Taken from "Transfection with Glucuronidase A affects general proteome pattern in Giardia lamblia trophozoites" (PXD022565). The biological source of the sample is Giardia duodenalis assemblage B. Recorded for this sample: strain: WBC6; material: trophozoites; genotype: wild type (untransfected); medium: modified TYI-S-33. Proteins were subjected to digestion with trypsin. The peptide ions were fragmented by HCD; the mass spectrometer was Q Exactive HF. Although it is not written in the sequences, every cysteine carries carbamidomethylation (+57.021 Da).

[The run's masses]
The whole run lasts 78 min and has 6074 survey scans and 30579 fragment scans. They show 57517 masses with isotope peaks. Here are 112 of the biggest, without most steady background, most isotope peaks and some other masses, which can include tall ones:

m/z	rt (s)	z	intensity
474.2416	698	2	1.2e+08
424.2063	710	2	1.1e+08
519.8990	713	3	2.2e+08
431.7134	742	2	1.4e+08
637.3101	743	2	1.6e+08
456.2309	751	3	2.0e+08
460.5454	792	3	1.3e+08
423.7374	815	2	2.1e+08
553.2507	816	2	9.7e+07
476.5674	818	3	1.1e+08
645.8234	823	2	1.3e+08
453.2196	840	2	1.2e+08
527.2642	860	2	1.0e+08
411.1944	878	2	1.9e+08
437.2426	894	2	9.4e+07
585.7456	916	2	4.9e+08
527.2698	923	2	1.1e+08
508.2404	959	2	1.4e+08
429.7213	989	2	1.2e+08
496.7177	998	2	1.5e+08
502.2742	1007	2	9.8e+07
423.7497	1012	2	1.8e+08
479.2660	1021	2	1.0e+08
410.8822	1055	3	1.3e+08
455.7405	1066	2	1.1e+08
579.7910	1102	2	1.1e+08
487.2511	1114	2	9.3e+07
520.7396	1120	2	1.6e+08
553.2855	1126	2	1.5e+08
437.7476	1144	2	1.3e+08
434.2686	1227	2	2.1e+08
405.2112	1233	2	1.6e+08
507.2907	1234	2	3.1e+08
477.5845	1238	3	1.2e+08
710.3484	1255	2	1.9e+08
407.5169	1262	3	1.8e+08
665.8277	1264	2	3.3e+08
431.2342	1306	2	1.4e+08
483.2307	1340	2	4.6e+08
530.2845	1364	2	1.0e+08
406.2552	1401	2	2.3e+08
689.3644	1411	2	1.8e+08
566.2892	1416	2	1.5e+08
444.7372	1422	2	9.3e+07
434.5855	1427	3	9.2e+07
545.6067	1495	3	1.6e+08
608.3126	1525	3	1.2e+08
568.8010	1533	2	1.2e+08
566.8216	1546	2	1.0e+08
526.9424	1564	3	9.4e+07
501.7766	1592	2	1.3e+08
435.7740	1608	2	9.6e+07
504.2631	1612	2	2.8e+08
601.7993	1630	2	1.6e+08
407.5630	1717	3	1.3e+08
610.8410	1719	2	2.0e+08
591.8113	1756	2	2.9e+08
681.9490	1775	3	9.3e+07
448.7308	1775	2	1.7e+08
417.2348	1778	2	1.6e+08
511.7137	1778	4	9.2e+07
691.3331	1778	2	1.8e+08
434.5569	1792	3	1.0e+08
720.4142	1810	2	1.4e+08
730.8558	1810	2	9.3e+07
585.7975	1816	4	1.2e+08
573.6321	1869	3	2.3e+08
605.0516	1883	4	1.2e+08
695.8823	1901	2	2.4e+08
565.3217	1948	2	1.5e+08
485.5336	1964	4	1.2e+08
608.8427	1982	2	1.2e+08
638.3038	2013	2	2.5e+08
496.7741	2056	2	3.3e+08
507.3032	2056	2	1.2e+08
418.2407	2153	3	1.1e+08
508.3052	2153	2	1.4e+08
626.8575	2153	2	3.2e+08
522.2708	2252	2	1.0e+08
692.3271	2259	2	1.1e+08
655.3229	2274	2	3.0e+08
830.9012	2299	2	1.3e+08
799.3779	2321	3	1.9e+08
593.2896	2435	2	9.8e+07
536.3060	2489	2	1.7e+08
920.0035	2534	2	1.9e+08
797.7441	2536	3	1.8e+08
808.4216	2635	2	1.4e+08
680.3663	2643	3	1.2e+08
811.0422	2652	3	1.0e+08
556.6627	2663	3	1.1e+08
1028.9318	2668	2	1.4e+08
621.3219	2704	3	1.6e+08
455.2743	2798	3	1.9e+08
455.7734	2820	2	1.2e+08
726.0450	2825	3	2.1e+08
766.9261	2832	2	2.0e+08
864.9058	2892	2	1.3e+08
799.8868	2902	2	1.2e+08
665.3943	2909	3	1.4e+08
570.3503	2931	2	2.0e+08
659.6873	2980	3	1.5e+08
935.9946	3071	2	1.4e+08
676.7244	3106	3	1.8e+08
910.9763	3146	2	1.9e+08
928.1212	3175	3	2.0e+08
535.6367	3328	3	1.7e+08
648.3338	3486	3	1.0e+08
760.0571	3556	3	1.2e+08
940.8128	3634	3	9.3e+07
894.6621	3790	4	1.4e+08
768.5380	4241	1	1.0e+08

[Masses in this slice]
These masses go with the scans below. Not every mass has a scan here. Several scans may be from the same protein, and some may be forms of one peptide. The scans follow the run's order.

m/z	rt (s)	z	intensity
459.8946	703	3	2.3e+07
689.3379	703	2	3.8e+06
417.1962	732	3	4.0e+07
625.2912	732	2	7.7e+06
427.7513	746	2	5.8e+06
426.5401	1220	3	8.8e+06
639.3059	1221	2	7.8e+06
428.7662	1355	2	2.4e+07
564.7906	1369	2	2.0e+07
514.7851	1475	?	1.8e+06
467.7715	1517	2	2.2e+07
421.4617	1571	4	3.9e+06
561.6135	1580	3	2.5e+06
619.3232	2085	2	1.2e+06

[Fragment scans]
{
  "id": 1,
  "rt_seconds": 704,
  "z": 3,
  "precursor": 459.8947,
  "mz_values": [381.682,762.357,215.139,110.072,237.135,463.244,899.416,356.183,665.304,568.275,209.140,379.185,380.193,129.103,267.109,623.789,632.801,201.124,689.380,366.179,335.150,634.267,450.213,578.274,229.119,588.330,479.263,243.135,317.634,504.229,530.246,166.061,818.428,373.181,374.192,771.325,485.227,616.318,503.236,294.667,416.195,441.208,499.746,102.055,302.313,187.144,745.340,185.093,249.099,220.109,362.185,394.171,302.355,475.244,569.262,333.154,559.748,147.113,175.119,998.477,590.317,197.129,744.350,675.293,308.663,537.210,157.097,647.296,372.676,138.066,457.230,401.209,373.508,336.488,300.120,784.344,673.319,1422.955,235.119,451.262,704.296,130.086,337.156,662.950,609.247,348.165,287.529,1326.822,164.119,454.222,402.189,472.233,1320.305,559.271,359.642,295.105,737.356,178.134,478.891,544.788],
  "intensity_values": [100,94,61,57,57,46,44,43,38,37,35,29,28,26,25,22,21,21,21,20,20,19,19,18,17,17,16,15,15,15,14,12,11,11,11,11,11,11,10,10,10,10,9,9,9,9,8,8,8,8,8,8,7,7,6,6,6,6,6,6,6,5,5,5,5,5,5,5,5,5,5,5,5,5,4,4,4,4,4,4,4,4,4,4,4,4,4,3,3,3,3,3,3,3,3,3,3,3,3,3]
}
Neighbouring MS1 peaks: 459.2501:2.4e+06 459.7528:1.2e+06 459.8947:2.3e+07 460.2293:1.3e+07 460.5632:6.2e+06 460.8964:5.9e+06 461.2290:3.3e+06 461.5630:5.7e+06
Fragment matches:
m/z 147.11: y(1) +K
m/z 463.24: y(3) +CR
m/z 578.27: y(4) +D
m/z 665.30: y(5) +S
m/z 333.15: y(5)^2
m/z 762.36: y(6) +P
m/z 381.68: y(6)^2
m/z 899.42: y(7) +H
m/z 450.21: y(7)^2
m/z 998.48: y(8) +V
m/z 499.75: y(8)^2
m/z 568.28: y(9)^2 +H
m/z 379.19: y(9)^3
m/z 632.80: y(10)^2 +E
m/z 243.14: b(2) +LE
m/z 380.19: b(3) +H
m/z 479.26: b(4) +V
m/z 616.32: b(5) +H
m/z 308.66: b(5)^2
m/z 129.10: y(1)-18
m/z 130.09: y(1)-17
m/z 647.30: y(5)-18
m/z 744.35: y(6)-18
m/z 745.34: y(6)-17
m/z 372.68: y(6)-18^2
m/z 441.21: y(7)-18^2
m/z 559.27: y(9)-18^2
m/z 623.79: y(10)-18^2
m/z 362.19: b(3)-18
m/z 215.14: a(2)
m/z 588.33: a(5)
m/z 454.22: parent-17^3
m/z 157.10: int(PS-28)
m/z 185.09: int(PS)
m/z 209.14: int(HV-28)
m/z 235.12: int(HP)
m/z 237.14: int(HV)
m/z 249.10: int(EH-18)
m/z 267.11: int(EH)
m/z 300.12: int(PSD)
m/z 348.17: int(EHV-18)
m/z 366.18: int(EHV)
m/z 374.19: int(HVH)
m/z 503.24: int(EHVH)
m/z 102.06: E immonium
m/z 110.07: H immonium
Interpretation: LEHVHPSDCRK, 0.99
Protein: LSU ribosomal protein L21E (QR46_0098, A0A132P0X4)

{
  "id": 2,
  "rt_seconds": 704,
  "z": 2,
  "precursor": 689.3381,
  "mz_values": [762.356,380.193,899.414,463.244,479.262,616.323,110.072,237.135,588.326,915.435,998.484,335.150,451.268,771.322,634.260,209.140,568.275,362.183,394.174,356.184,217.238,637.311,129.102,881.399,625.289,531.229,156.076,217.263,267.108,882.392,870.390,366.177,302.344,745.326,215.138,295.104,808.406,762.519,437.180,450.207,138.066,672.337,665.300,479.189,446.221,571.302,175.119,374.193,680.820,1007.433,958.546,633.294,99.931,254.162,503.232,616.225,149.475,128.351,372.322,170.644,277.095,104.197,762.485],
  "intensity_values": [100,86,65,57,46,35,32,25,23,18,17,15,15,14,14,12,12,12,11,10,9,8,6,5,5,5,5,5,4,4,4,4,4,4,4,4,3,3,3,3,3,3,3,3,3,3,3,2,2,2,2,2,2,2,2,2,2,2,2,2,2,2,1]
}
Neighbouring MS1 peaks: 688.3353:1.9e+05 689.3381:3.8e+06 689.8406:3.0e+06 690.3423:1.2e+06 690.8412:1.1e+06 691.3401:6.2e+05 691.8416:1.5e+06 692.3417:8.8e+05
The same neutral mass as scan 1, in a different charge state and at about the same time. Shared peaks include that scan's b(5), y(3), y(5), y(6), y(7), y(7)^2, y(8) and y(9)^2.
Fragment matches:
m/z 463.24: y(3) +CRK
m/z 665.30: y(5) +SD
m/z 762.36: y(6) +P
m/z 899.41: y(7) +H
m/z 450.21: y(7)^2
m/z 998.48: y(8) +V
m/z 568.28: y(9)^2 +H
m/z 380.19: b(3) +LEH
m/z 479.26: b(4) +V
m/z 616.32: b(5) +H
m/z 915.44: b(8) +PSD
m/z 129.10: y(1)-18
m/z 446.22: y(3)-17
m/z 745.33: y(6)-17
m/z 881.40: y(7)-18
m/z 882.39: y(7)-17
m/z 362.18: b(3)-18
m/z 215.14: a(2)
m/z 451.27: a(4)
m/z 588.33: a(5)
m/z 680.82: parent-17^2
m/z 209.14: int(HV-28)
m/z 237.14: int(HV)
m/z 267.11: int(EH)
m/z 366.18: int(EHV)
m/z 374.19: int(HVH)
m/z 437.18: int(HPSD)
m/z 110.07: H immonium
Interpretation: LEHVHPSDCRK, 0.99
Protein: LSU ribosomal protein L21E (QR46_0098, A0A132P0X4)

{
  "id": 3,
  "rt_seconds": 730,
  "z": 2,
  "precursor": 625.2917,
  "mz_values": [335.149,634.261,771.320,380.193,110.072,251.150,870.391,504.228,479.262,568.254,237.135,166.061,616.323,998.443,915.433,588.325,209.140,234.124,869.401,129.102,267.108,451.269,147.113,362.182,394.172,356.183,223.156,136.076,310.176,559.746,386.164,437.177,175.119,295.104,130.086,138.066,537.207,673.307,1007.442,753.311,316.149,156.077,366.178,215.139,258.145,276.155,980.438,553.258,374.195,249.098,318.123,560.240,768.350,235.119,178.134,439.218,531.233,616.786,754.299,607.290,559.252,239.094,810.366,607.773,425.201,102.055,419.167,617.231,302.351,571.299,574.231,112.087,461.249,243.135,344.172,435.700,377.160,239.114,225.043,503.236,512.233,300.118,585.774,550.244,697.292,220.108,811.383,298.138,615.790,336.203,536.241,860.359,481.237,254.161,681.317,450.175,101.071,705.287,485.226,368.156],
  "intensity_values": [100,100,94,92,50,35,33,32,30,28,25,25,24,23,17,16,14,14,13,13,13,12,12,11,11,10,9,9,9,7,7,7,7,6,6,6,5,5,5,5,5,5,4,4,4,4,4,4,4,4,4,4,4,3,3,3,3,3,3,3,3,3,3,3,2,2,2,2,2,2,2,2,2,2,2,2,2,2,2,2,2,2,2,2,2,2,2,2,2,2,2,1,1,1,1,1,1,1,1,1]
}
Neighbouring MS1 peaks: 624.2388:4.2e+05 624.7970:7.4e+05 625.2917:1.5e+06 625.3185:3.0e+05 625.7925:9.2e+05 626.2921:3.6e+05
Compared with scan 2, this peptide measures about 128.09 Da lighter. Shared peaks include scan 2's b(3), b(4), b(5) and b(8). Moved by the same mass, divided by the ion's charge: that scan's y(3) to 335.15 (y(2) here), y(5) to 537.21 (y(4) here), y(6) to 634.26 (y(5) here), y(7) to 771.32 (y(6) here), y(7)^2 to 386.16 (y(6)^2 here).
Fragment matches:
m/z 175.12: y(1) +R
m/z 335.15: y(2) +C
m/z 450.18: y(3) +D
m/z 537.21: y(4) +S
m/z 634.26: y(5) +P
m/z 771.32: y(6) +H
m/z 386.16: y(6)^2
m/z 870.39: y(7) +V
m/z 435.70: y(7)^2
m/z 1007.44: y(8) +H
m/z 504.23: y(8)^2
m/z 243.14: b(2) +LE
m/z 380.19: b(3) +H
m/z 479.26: b(4) +V
m/z 616.32: b(5) +H
m/z 915.43: b(8) +PSD
m/z 318.12: y(2)-17
m/z 617.23: y(5)-17
m/z 753.31: y(6)-18
m/z 754.30: y(6)-17
m/z 377.16: y(6)-18^2
m/z 559.75: y(9)-18^2
m/z 560.24: y(9)-17^2
m/z 362.18: b(3)-18
m/z 461.25: b(4)-18
m/z 215.14: a(2)
m/z 451.27: a(4)
m/z 588.33: a(5)
m/z 209.14: int(HV-28)
m/z 235.12: int(HP)
m/z 237.14: int(HV)
m/z 239.11: int(EH-28)
m/z 249.10: int(EH-18)
m/z 267.11: int(EH)
m/z 300.12: int(PSD)
m/z 366.18: int(EHV)
m/z 374.20: int(HVH)
m/z 437.18: int(HPSD)
m/z 503.24: int(EHVH)
m/z 102.06: E immonium
m/z 110.07: H immonium
m/z 112.09: R-17 immonium
Interpretation: LEHVHPSDCR, 0.99
Protein: LSU ribosomal protein L21E (QR46_0098, A0A132P0X4)

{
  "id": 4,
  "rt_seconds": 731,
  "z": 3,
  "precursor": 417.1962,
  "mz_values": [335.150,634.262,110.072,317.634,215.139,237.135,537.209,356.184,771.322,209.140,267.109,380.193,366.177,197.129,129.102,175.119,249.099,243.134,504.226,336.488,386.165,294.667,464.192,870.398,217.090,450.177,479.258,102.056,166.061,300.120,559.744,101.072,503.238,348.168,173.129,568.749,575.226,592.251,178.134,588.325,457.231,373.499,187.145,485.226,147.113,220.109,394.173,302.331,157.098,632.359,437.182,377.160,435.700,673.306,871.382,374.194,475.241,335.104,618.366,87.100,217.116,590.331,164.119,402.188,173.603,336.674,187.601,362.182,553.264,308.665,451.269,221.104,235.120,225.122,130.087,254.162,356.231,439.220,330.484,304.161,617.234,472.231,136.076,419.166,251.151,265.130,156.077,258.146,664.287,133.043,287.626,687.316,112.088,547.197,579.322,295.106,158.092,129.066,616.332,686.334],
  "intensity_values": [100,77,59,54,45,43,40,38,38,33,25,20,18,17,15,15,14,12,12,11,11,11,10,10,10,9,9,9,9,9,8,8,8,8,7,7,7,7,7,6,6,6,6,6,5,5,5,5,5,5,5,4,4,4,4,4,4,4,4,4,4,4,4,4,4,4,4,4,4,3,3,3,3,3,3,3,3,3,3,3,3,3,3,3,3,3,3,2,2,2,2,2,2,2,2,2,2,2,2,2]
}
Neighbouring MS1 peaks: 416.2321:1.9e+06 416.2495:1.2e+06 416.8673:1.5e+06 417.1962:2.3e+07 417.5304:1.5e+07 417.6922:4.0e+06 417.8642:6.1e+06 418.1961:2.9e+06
The same neutral mass as scan 3, in a different charge state and at about the same time. Shared peaks include scan 3's y(3), y(4), y(5), y(6), y(6)^2, y(7), y(7)^2 and y(8)^2.
Fragment matches:
m/z 175.12: y(1) +R
m/z 335.15: y(2) +C
m/z 450.18: y(3) +D
m/z 537.21: y(4) +S
m/z 634.26: y(5) +P
m/z 317.63: y(5)^2
m/z 771.32: y(6) +H
m/z 386.17: y(6)^2
m/z 870.40: y(7) +V
m/z 435.70: y(7)^2
m/z 504.23: y(8)^2 +H
m/z 336.49: y(8)^3
m/z 568.75: y(9)^2 +E
m/z 243.13: b(2) +LE
m/z 380.19: b(3) +H
m/z 479.26: b(4) +V
m/z 308.67: b(5)^2 +H
m/z 158.09: y(1)-17
m/z 617.23: y(5)-17
m/z 377.16: y(6)-18^2
m/z 559.74: y(9)-18^2
m/z 225.12: b(2)-18
m/z 362.18: b(3)-18
m/z 215.14: a(2)
m/z 451.27: a(4)
m/z 209.14: int(HV-28)
m/z 235.12: int(HP)
m/z 237.14: int(HV)
m/z 249.10: int(EH-18)
m/z 267.11: int(EH)
m/z 300.12: int(PSD)
m/z 348.17: int(EHV-18)
m/z 366.18: int(EHV)
m/z 374.19: int(HVH)
m/z 503.24: int(EHVH)
m/z 102.06: E immonium
m/z 110.07: H immonium
m/z 112.09: R-17 immonium
m/z 133.04: C(cam) immonium
Interpretation: LEHVHPSDCR, 0.99
Protein: LSU ribosomal protein L21E (QR46_0098, A0A132P0X4)

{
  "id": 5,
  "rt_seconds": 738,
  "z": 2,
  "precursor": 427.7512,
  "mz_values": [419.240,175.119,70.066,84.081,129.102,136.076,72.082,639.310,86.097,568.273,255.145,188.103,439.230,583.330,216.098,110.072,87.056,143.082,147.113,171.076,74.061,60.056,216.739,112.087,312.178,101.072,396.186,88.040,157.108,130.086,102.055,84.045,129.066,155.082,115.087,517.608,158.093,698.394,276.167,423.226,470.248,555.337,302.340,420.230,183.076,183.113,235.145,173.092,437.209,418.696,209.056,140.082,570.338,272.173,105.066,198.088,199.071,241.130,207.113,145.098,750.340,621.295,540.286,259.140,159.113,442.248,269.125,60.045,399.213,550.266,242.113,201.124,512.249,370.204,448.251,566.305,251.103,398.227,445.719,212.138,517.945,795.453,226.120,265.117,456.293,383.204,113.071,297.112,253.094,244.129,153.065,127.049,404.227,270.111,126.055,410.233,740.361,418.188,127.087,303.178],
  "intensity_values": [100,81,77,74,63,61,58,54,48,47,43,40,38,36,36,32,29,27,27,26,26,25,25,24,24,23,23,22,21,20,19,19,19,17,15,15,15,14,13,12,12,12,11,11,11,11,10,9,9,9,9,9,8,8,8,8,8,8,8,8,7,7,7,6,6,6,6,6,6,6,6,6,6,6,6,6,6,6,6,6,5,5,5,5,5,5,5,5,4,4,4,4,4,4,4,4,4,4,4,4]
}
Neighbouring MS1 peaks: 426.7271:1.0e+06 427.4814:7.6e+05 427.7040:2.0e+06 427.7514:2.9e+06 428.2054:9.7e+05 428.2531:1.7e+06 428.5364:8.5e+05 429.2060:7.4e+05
Fragment matches:
m/z 175.12: y(1) +R
m/z 272.17: y(2) +P
m/z 456.29: y(4) +AL
m/z 570.34: y(5) +N
m/z 698.39: y(6) +Q
m/z 399.21: b(3) +RQN
m/z 470.25: b(4) +A
m/z 583.33: b(5) +L
m/z 157.11: y(1)-18
m/z 158.09: y(1)-17
m/z 255.15: y(2)-17
m/z 566.31: b(5)-17
m/z 555.34: a(5)
m/z 419.24: parent-17^2
m/z 70.07: P immonium
m/z 84.05: Q-17 immonium
m/z 86.10: L/I immonium
m/z 87.06: N immonium
m/z 101.07: Q immonium
m/z 112.09: R-17 immonium
Interpretation: RQNALPR, 0.99
Protein: LSU ribosomal protein L21E (QR46_0098, A0A132P0X4)

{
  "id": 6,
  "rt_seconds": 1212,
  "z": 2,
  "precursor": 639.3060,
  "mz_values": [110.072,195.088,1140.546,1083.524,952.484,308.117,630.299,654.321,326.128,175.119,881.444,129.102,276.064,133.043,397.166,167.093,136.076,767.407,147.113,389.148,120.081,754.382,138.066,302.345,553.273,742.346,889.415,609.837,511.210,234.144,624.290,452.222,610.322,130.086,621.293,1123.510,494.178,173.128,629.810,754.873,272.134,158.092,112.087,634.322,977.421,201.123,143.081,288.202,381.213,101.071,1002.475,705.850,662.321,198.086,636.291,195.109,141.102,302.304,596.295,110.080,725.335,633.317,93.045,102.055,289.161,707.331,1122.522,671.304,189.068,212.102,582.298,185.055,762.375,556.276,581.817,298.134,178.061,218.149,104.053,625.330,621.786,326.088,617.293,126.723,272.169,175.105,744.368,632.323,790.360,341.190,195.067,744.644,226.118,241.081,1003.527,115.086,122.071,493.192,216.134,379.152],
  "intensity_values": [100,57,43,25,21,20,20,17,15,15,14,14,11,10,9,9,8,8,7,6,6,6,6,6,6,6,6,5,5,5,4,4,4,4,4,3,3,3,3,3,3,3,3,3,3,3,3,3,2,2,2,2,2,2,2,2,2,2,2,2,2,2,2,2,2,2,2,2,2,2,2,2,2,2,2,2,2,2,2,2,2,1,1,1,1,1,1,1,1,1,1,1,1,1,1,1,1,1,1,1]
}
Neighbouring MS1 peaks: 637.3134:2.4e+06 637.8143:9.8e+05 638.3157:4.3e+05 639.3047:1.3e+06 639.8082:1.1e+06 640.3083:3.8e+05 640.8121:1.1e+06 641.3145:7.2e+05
Fragment matches:
m/z 175.12: y(1) +R
m/z 289.16: y(2) +N
m/z 452.22: y(3) +Y
m/z 553.27: y(4) +T
m/z 654.32: y(5) +T
m/z 767.41: y(6) +L
m/z 881.44: y(7) +N
m/z 952.48: y(8) +A
m/z 1083.52: y(9) +M
m/z 1140.55: y(10) +G
m/z 195.09: b(2) +HG
m/z 326.13: b(3) +M
m/z 397.17: b(4) +A
m/z 511.21: b(5) +N
m/z 624.29: b(6) +L
m/z 725.34: b(7) +T
m/z 158.09: y(1)-17
m/z 272.13: y(2)-17
m/z 1122.52: y(10)-18
m/z 1123.51: y(10)-17
m/z 308.12: b(3)-18
m/z 379.15: b(4)-18
m/z 493.19: b(5)-18
m/z 494.18: b(5)-17
m/z 707.33: b(7)-18
m/z 167.09: a(2)
m/z 298.13: a(3)
m/z 596.30: a(6)
m/z 630.30: parent-18^2
m/z 189.07: int(GM)
m/z 104.05: M immonium
m/z 110.07: H immonium
m/z 112.09: R-17 immonium
m/z 136.08: Y immonium
Interpretation: HGMANLTTYNR, 0.99
Protein: LSU ribosomal protein L21E (QR46_0098, A0A132P0X4)

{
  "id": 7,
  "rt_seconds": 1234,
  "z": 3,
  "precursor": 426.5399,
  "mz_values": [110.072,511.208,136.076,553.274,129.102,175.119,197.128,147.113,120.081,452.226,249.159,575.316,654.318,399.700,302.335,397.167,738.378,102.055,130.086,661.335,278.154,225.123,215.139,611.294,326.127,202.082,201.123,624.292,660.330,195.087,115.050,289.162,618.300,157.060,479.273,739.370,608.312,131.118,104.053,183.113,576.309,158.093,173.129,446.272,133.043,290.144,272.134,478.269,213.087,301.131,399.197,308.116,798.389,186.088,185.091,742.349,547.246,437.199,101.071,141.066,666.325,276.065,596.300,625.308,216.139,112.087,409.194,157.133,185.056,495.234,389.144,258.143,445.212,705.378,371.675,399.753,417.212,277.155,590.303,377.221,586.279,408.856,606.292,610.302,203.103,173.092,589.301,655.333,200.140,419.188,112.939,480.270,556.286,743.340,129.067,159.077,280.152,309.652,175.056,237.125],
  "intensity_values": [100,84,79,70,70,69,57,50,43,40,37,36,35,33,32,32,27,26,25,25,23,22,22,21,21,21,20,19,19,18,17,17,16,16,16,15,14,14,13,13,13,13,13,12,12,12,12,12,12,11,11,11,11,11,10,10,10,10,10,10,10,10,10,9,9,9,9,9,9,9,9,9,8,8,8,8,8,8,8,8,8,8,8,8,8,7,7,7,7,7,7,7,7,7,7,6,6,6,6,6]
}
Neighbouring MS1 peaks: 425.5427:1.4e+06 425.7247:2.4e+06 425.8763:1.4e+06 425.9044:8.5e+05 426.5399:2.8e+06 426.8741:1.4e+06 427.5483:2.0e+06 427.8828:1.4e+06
The same neutral mass as scan 6, at another charge and at about the same time. Recurring here: that scan's b(4), b(5), b(6), y(1), y(2), y(3), y(4) and y(5).
Fragment matches:
m/z 175.12: y(1) +R
m/z 289.16: y(2) +N
m/z 452.23: y(3) +Y
m/z 553.27: y(4) +T
m/z 654.32: y(5) +T
m/z 195.09: b(2) +HG
m/z 326.13: b(3) +M
m/z 397.17: b(4) +A
m/z 511.21: b(5) +N
m/z 624.29: b(6) +L
m/z 495.23: b(9)^2 +TTY
m/z 158.09: y(1)-17
m/z 272.13: y(2)-17
m/z 308.12: b(3)-18
m/z 596.30: a(6)
m/z 104.05: M immonium
m/z 110.07: H immonium
m/z 112.09: R-17 immonium
m/z 136.08: Y immonium
Interpretation: HGMANLTTYNR, 0.99
Protein: LSU ribosomal protein L21E (QR46_0098, A0A132P0X4)

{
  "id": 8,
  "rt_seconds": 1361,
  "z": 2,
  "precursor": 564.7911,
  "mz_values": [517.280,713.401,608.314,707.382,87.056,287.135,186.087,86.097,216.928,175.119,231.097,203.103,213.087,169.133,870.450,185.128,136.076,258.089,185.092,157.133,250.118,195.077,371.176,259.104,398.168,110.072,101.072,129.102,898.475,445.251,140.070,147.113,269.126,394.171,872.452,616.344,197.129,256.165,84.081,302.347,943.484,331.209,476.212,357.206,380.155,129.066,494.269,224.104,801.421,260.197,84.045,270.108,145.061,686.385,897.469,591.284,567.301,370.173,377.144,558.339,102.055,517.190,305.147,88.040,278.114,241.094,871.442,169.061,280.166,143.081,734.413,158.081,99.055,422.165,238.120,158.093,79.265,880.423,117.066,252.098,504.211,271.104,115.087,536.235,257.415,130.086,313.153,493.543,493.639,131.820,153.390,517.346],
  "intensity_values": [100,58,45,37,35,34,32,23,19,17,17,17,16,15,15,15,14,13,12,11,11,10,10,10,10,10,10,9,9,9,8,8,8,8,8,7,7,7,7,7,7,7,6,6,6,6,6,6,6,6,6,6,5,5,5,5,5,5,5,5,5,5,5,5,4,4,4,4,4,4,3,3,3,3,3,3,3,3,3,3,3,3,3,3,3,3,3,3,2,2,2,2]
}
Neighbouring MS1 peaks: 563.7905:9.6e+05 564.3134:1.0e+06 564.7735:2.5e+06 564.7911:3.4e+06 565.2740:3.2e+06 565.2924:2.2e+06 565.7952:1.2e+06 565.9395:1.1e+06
Fragment matches:
m/z 147.11: y(1) +K
m/z 260.20: y(2) +L
m/z 517.28: y(4) +PC
m/z 616.34: y(5) +V
m/z 713.40: y(6) +P
m/z 357.21: y(6)^2
m/z 898.48: y(8) +GQ
m/z 231.10: b(2) +ET
m/z 129.10: y(1)-18
m/z 130.09: y(1)-17
m/z 213.09: b(2)-18
m/z 270.11: b(3)-18
m/z 398.17: b(4)-18
m/z 102.06: a(1)
m/z 203.10: a(2)
m/z 269.13: int(TGQ-18)
m/z 287.14: int(TGQ)
m/z 371.18: int(PCL)
m/z 84.05: E-18 immonium
m/z 84.08: K-17 immonium
m/z 86.10: L/I immonium
m/z 101.07: Q immonium
Interpretation: ETGQPVPCLK, 0.99
Protein: LSU ribosomal protein L21E (QR46_0098, A0A132P0X4)
Further peaks fit a co-eluting peptide: GSNYVNYGVR, 2+, precursor 564.77. Ions: b(2) 145.06, y(1) 175.12, b(3) 259.10, y(3) 331.21, b(4) 422.17, y(4) 494.27, y(5) 608.31, y(6) 707.38, y(7) 870.45

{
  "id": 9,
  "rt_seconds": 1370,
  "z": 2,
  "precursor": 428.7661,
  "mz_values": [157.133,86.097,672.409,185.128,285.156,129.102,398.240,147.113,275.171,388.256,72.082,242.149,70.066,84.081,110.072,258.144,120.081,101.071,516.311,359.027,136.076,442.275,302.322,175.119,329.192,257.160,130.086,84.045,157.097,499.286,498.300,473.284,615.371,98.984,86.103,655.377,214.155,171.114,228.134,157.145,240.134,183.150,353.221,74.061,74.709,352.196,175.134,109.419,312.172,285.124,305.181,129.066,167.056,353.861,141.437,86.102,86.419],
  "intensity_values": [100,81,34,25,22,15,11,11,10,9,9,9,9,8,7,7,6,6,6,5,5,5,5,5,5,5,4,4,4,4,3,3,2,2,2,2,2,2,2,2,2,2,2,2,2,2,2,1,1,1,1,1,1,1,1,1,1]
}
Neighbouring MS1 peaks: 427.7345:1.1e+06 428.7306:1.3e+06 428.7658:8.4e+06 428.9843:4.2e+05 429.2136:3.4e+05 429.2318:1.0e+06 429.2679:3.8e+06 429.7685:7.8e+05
Fragment matches:
m/z 147.11: y(1) +K
m/z 275.17: y(2) +Q
m/z 388.26: y(3) +I
m/z 516.31: y(4) +Q
m/z 672.41: y(6) +GV
m/z 185.13: b(2) +AL
m/z 242.15: b(3) +G
m/z 129.10: y(1)-18
m/z 130.09: y(1)-17
m/z 257.16: y(2)-18
m/z 258.14: y(2)-17
m/z 498.30: y(4)-18
m/z 499.29: y(4)-17
m/z 655.38: y(6)-17
m/z 157.13: a(2)
m/z 214.16: a(3)
m/z 157.10: int(GV)
m/z 171.11: int(LG)
m/z 228.13: int(VQ)
m/z 285.16: int(GVQ)
m/z 398.24: int(LGVQ)
m/z 72.08: V immonium
m/z 84.05: Q-17 immonium
m/z 84.08: K-17 immonium
m/z 86.10: L/I immonium
m/z 101.07: Q immonium
Interpretation: ALGVQIQK, 0.99
Protein: LSU ribosomal protein L21E (QR46_0098, A0A132P0X4)

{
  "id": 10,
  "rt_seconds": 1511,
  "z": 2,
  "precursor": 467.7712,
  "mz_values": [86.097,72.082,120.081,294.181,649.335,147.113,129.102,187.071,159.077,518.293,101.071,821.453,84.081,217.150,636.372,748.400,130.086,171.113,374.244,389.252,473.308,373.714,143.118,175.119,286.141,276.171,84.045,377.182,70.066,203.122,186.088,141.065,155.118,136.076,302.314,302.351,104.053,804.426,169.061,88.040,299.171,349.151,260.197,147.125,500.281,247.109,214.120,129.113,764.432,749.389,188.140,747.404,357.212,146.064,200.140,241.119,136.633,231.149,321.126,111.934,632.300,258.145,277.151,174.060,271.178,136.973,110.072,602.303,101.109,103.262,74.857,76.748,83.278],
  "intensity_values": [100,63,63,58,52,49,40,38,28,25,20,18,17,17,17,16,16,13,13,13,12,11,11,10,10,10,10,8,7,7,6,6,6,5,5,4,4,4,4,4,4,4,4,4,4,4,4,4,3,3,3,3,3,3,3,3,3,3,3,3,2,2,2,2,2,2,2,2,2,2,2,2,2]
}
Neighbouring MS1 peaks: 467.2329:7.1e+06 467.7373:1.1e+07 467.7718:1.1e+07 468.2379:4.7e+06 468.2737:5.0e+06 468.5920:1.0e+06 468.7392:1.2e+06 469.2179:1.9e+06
Fragment matches:
m/z 147.11: y(1) +K
m/z 260.20: y(2) +I
m/z 374.24: y(3) +N
m/z 473.31: y(4) +V
m/z 636.37: y(5) +Y
m/z 764.43: y(6) +Q
m/z 821.45: y(7) +G
m/z 171.11: b(2) +LG
m/z 299.17: b(3) +Q
m/z 129.10: y(1)-18
m/z 130.09: y(1)-17
m/z 357.21: y(3)-17
m/z 747.40: y(6)-17
m/z 804.43: y(7)-17
m/z 143.12: a(2)
m/z 271.18: a(3)
m/z 349.15: int(GQY)
m/z 377.18: int(YVN)
m/z 72.08: V immonium
m/z 84.05: Q-17 immonium
m/z 84.08: K-17 immonium
m/z 86.10: L/I immonium
m/z 101.07: Q immonium
m/z 101.11: K immonium
m/z 136.08: Y immonium
Interpretation: LGQYVNIK, 0.99
Protein: LSU ribosomal protein L21E (QR46_0098, A0A132P0X4)

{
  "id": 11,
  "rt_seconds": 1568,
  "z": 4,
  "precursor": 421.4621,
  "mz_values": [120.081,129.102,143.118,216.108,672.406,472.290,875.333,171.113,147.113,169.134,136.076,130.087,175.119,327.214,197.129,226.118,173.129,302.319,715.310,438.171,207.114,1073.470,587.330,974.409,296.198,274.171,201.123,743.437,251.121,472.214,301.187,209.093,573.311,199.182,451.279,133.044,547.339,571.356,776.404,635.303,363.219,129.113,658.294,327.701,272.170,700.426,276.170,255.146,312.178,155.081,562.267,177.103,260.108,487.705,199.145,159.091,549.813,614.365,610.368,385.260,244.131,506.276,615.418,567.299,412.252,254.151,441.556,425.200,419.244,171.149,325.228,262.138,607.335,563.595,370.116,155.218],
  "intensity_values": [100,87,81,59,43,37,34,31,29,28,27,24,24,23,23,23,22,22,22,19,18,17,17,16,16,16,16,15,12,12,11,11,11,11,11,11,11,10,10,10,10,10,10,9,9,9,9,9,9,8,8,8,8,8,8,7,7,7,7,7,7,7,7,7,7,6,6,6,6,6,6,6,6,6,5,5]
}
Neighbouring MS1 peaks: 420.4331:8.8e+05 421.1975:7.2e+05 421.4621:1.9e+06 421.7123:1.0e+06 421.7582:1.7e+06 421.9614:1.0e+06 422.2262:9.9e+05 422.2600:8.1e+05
Fragment matches:
m/z 175.12: y(1) +R
m/z 312.18: y(2) +H
m/z 472.21: y(3) +C
m/z 658.29: y(4) +W
m/z 715.31: y(5) +G
m/z 875.33: y(6) +C
m/z 438.17: y(6)^2
m/z 974.41: y(7) +V
m/z 487.71: y(7)^2
m/z 1073.47: y(8) +V
m/z 635.30: y(10)^2 +PV
m/z 171.11: b(2) +AV
m/z 143.12: a(2)
m/z 296.20: int(PVV)
m/z 129.11: R immonium
m/z 133.04: C(cam) immonium
m/z 159.09: W immonium
Interpretation: AVDKPVVVCGWCHR, 0.99

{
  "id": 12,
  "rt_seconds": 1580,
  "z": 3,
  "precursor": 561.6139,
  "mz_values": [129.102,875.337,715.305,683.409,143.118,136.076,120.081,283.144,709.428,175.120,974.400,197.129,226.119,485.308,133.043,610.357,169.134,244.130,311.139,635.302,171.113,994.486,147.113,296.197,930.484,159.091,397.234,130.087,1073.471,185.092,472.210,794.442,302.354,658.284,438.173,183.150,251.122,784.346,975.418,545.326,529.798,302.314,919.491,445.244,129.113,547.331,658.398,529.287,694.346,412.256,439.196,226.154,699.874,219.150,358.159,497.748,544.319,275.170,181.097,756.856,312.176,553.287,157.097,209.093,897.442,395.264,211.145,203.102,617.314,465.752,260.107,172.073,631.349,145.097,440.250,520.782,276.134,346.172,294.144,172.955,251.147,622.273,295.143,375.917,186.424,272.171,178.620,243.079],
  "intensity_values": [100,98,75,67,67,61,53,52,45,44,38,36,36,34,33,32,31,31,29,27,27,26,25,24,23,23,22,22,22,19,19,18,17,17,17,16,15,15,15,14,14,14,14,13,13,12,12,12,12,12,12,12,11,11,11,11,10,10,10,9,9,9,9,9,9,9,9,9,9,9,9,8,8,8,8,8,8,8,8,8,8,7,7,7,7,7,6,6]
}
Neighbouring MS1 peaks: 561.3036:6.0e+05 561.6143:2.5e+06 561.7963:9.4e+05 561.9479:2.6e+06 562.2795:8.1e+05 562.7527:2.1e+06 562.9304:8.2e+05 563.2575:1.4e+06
The same neutral mass as scan 11, at another charge and at about the same time. Recurring here: that scan's y(3), y(4), y(5), y(6), y(6)^2, y(7), y(8) and y(10)^2.
Fragment matches:
m/z 175.12: y(1) +R
m/z 312.18: y(2) +H
m/z 472.21: y(3) +C
m/z 658.28: y(4) +W
m/z 715.31: y(5) +G
m/z 358.16: y(5)^2
m/z 875.34: y(6) +C
m/z 438.17: y(6)^2
m/z 974.40: y(7) +V
m/z 1073.47: y(8) +V
m/z 635.30: y(10)^2 +PV
m/z 756.86: y(12)^2 +DK
m/z 171.11: b(2) +AV
m/z 610.36: b(6)
m/z 709.43: b(7) +V
m/z 143.12: a(2)
m/z 296.20: int(PVV)
m/z 395.26: int(PVVV)
m/z 440.25: int(VDKP)
m/z 129.11: R immonium
m/z 133.04: C(cam) immonium
m/z 159.09: W immonium
Interpretation: AVDKPVVVCGWCHR, 0.99

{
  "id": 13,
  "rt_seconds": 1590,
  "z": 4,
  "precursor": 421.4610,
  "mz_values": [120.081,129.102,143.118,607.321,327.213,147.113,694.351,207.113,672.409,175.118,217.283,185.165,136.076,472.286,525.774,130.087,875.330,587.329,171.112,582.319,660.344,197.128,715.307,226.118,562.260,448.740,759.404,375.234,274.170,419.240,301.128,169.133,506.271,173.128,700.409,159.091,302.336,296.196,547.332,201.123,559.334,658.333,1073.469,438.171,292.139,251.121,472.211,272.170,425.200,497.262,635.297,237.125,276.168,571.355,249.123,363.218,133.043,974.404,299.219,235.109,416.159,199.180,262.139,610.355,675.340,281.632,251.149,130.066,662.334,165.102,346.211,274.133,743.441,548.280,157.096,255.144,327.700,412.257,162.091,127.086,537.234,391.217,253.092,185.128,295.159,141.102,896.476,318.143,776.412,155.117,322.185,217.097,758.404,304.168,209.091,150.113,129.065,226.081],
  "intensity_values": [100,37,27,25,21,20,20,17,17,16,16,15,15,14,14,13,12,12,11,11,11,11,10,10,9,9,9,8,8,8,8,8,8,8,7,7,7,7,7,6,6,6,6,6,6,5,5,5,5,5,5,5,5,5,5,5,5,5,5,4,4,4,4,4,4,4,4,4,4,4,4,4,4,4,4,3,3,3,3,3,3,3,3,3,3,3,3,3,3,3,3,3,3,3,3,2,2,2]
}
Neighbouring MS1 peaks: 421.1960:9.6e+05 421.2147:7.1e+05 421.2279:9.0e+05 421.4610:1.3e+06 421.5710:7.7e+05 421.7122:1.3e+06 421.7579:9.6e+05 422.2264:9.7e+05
Same precursor as scan 11 and at about the same time. The peaks in common include that scan's y(1), y(3), y(5), y(6), y(6)^2, y(7), y(8) and y(10)^2.
Fragment matches:
m/z 175.12: y(1) +R
m/z 472.21: y(3) +CH
m/z 715.31: y(5) +GW
m/z 875.33: y(6) +C
m/z 438.17: y(6)^2
m/z 974.40: y(7) +V
m/z 1073.47: y(8) +V
m/z 537.23: y(8)^2
m/z 635.30: y(10)^2 +PV
m/z 171.11: b(2) +AV
m/z 610.36: b(6)
m/z 346.21: b(7)-18^2
m/z 143.12: a(2)
m/z 133.04: C(cam) immonium
m/z 159.09: W immonium
Interpretation: AVDKPVVVCGWCHR, 0.90

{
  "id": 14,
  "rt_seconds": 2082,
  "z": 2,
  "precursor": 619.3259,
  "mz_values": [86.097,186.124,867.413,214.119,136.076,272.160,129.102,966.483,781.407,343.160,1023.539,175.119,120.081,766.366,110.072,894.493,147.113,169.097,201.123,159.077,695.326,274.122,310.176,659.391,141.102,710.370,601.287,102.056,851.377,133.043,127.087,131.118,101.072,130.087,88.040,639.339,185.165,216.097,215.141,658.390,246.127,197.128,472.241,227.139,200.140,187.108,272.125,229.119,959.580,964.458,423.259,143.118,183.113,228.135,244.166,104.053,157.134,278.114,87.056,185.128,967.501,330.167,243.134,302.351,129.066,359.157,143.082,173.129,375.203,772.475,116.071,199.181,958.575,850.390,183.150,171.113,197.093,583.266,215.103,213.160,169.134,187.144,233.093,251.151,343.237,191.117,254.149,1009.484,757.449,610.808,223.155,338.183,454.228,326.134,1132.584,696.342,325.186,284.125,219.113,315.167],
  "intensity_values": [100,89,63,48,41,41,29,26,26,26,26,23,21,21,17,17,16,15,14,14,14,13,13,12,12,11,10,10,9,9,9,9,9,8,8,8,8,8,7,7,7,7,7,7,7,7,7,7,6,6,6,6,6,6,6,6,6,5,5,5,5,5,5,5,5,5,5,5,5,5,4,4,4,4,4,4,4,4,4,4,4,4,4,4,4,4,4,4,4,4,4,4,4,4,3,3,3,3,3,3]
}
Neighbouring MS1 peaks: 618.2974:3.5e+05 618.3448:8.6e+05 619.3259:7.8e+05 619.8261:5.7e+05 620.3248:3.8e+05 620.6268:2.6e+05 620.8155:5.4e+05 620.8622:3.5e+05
Fragment matches:
m/z 147.11: y(1) +K
m/z 310.18: y(2) +Y
m/z 423.26: y(3) +I
m/z 639.34: y(5) +SE
m/z 710.37: y(6) +A
m/z 781.41: y(7) +A
m/z 894.49: y(8) +I
m/z 1023.54: y(9) +E
m/z 214.12: b(2) +NV
m/z 343.16: b(3) +E
m/z 129.10: y(1)-18
m/z 130.09: y(1)-17
m/z 197.09: b(2)-17
m/z 326.13: b(3)-17
m/z 87.06: a(1)
m/z 186.12: a(2)
m/z 315.17: a(3)
m/z 330.17: int(SEI)
m/z 359.16: int(AASE)
m/z 86.10: L/I immonium
m/z 102.06: E immonium
m/z 136.08: Y immonium
Interpretation: NVEIAASEIYK selected as M+1, 0.90
Protein: Carbamate kinase (QR46_2054, A0A132NV88)
Further peaks fit a co-eluting peptide: TGLVTANQFMR, 2+, precursor 619.32. Ions: b(2) 159.08, y(1) 175.12, b(3) 272.16, y(5) 695.33, y(6) 766.37, y(7) 867.41, y(8) 966.48

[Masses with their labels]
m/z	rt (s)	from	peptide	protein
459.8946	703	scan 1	LEHVHPSDCRK	LSU ribosomal protein L21E (A0A132P0X4)
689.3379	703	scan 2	LEHVHPSDCRK	LSU ribosomal protein L21E (A0A132P0X4)
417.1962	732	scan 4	LEHVHPSDCR	LSU ribosomal protein L21E (A0A132P0X4)
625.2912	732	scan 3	LEHVHPSDCR	LSU ribosomal protein L21E (A0A132P0X4)
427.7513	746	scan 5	RQNALPR	LSU ribosomal protein L21E (A0A132P0X4)
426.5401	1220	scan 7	HGMANLTTYNR	LSU ribosomal protein L21E (A0A132P0X4)
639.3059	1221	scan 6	HGMANLTTYNR	LSU ribosomal protein L21E (A0A132P0X4)
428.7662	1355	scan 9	ALGVQIQK	LSU ribosomal protein L21E (A0A132P0X4)
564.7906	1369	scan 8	ETGQPVPCLK	LSU ribosomal protein L21E (A0A132P0X4)
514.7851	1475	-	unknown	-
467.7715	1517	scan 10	LGQYVNIK	LSU ribosomal protein L21E (A0A132P0X4)
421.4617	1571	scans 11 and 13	AVDKPVVVCGWCHR	-
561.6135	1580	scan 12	AVDKPVVVCGWCHR	-
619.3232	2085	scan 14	NVEIAASEIYK selected as M+1	Carbamate kinase (A0A132NV88)

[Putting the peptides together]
- Scans 1, 2, 3, 4, 5, 6, 7, 8, 9 and 10: 7 peptides of LSU ribosomal protein L21E (QR46_0098, A0A132P0X4). These scans cover residues 22-32, 36-43, 71-78, 93-103 and 121-137 of its 159 residues.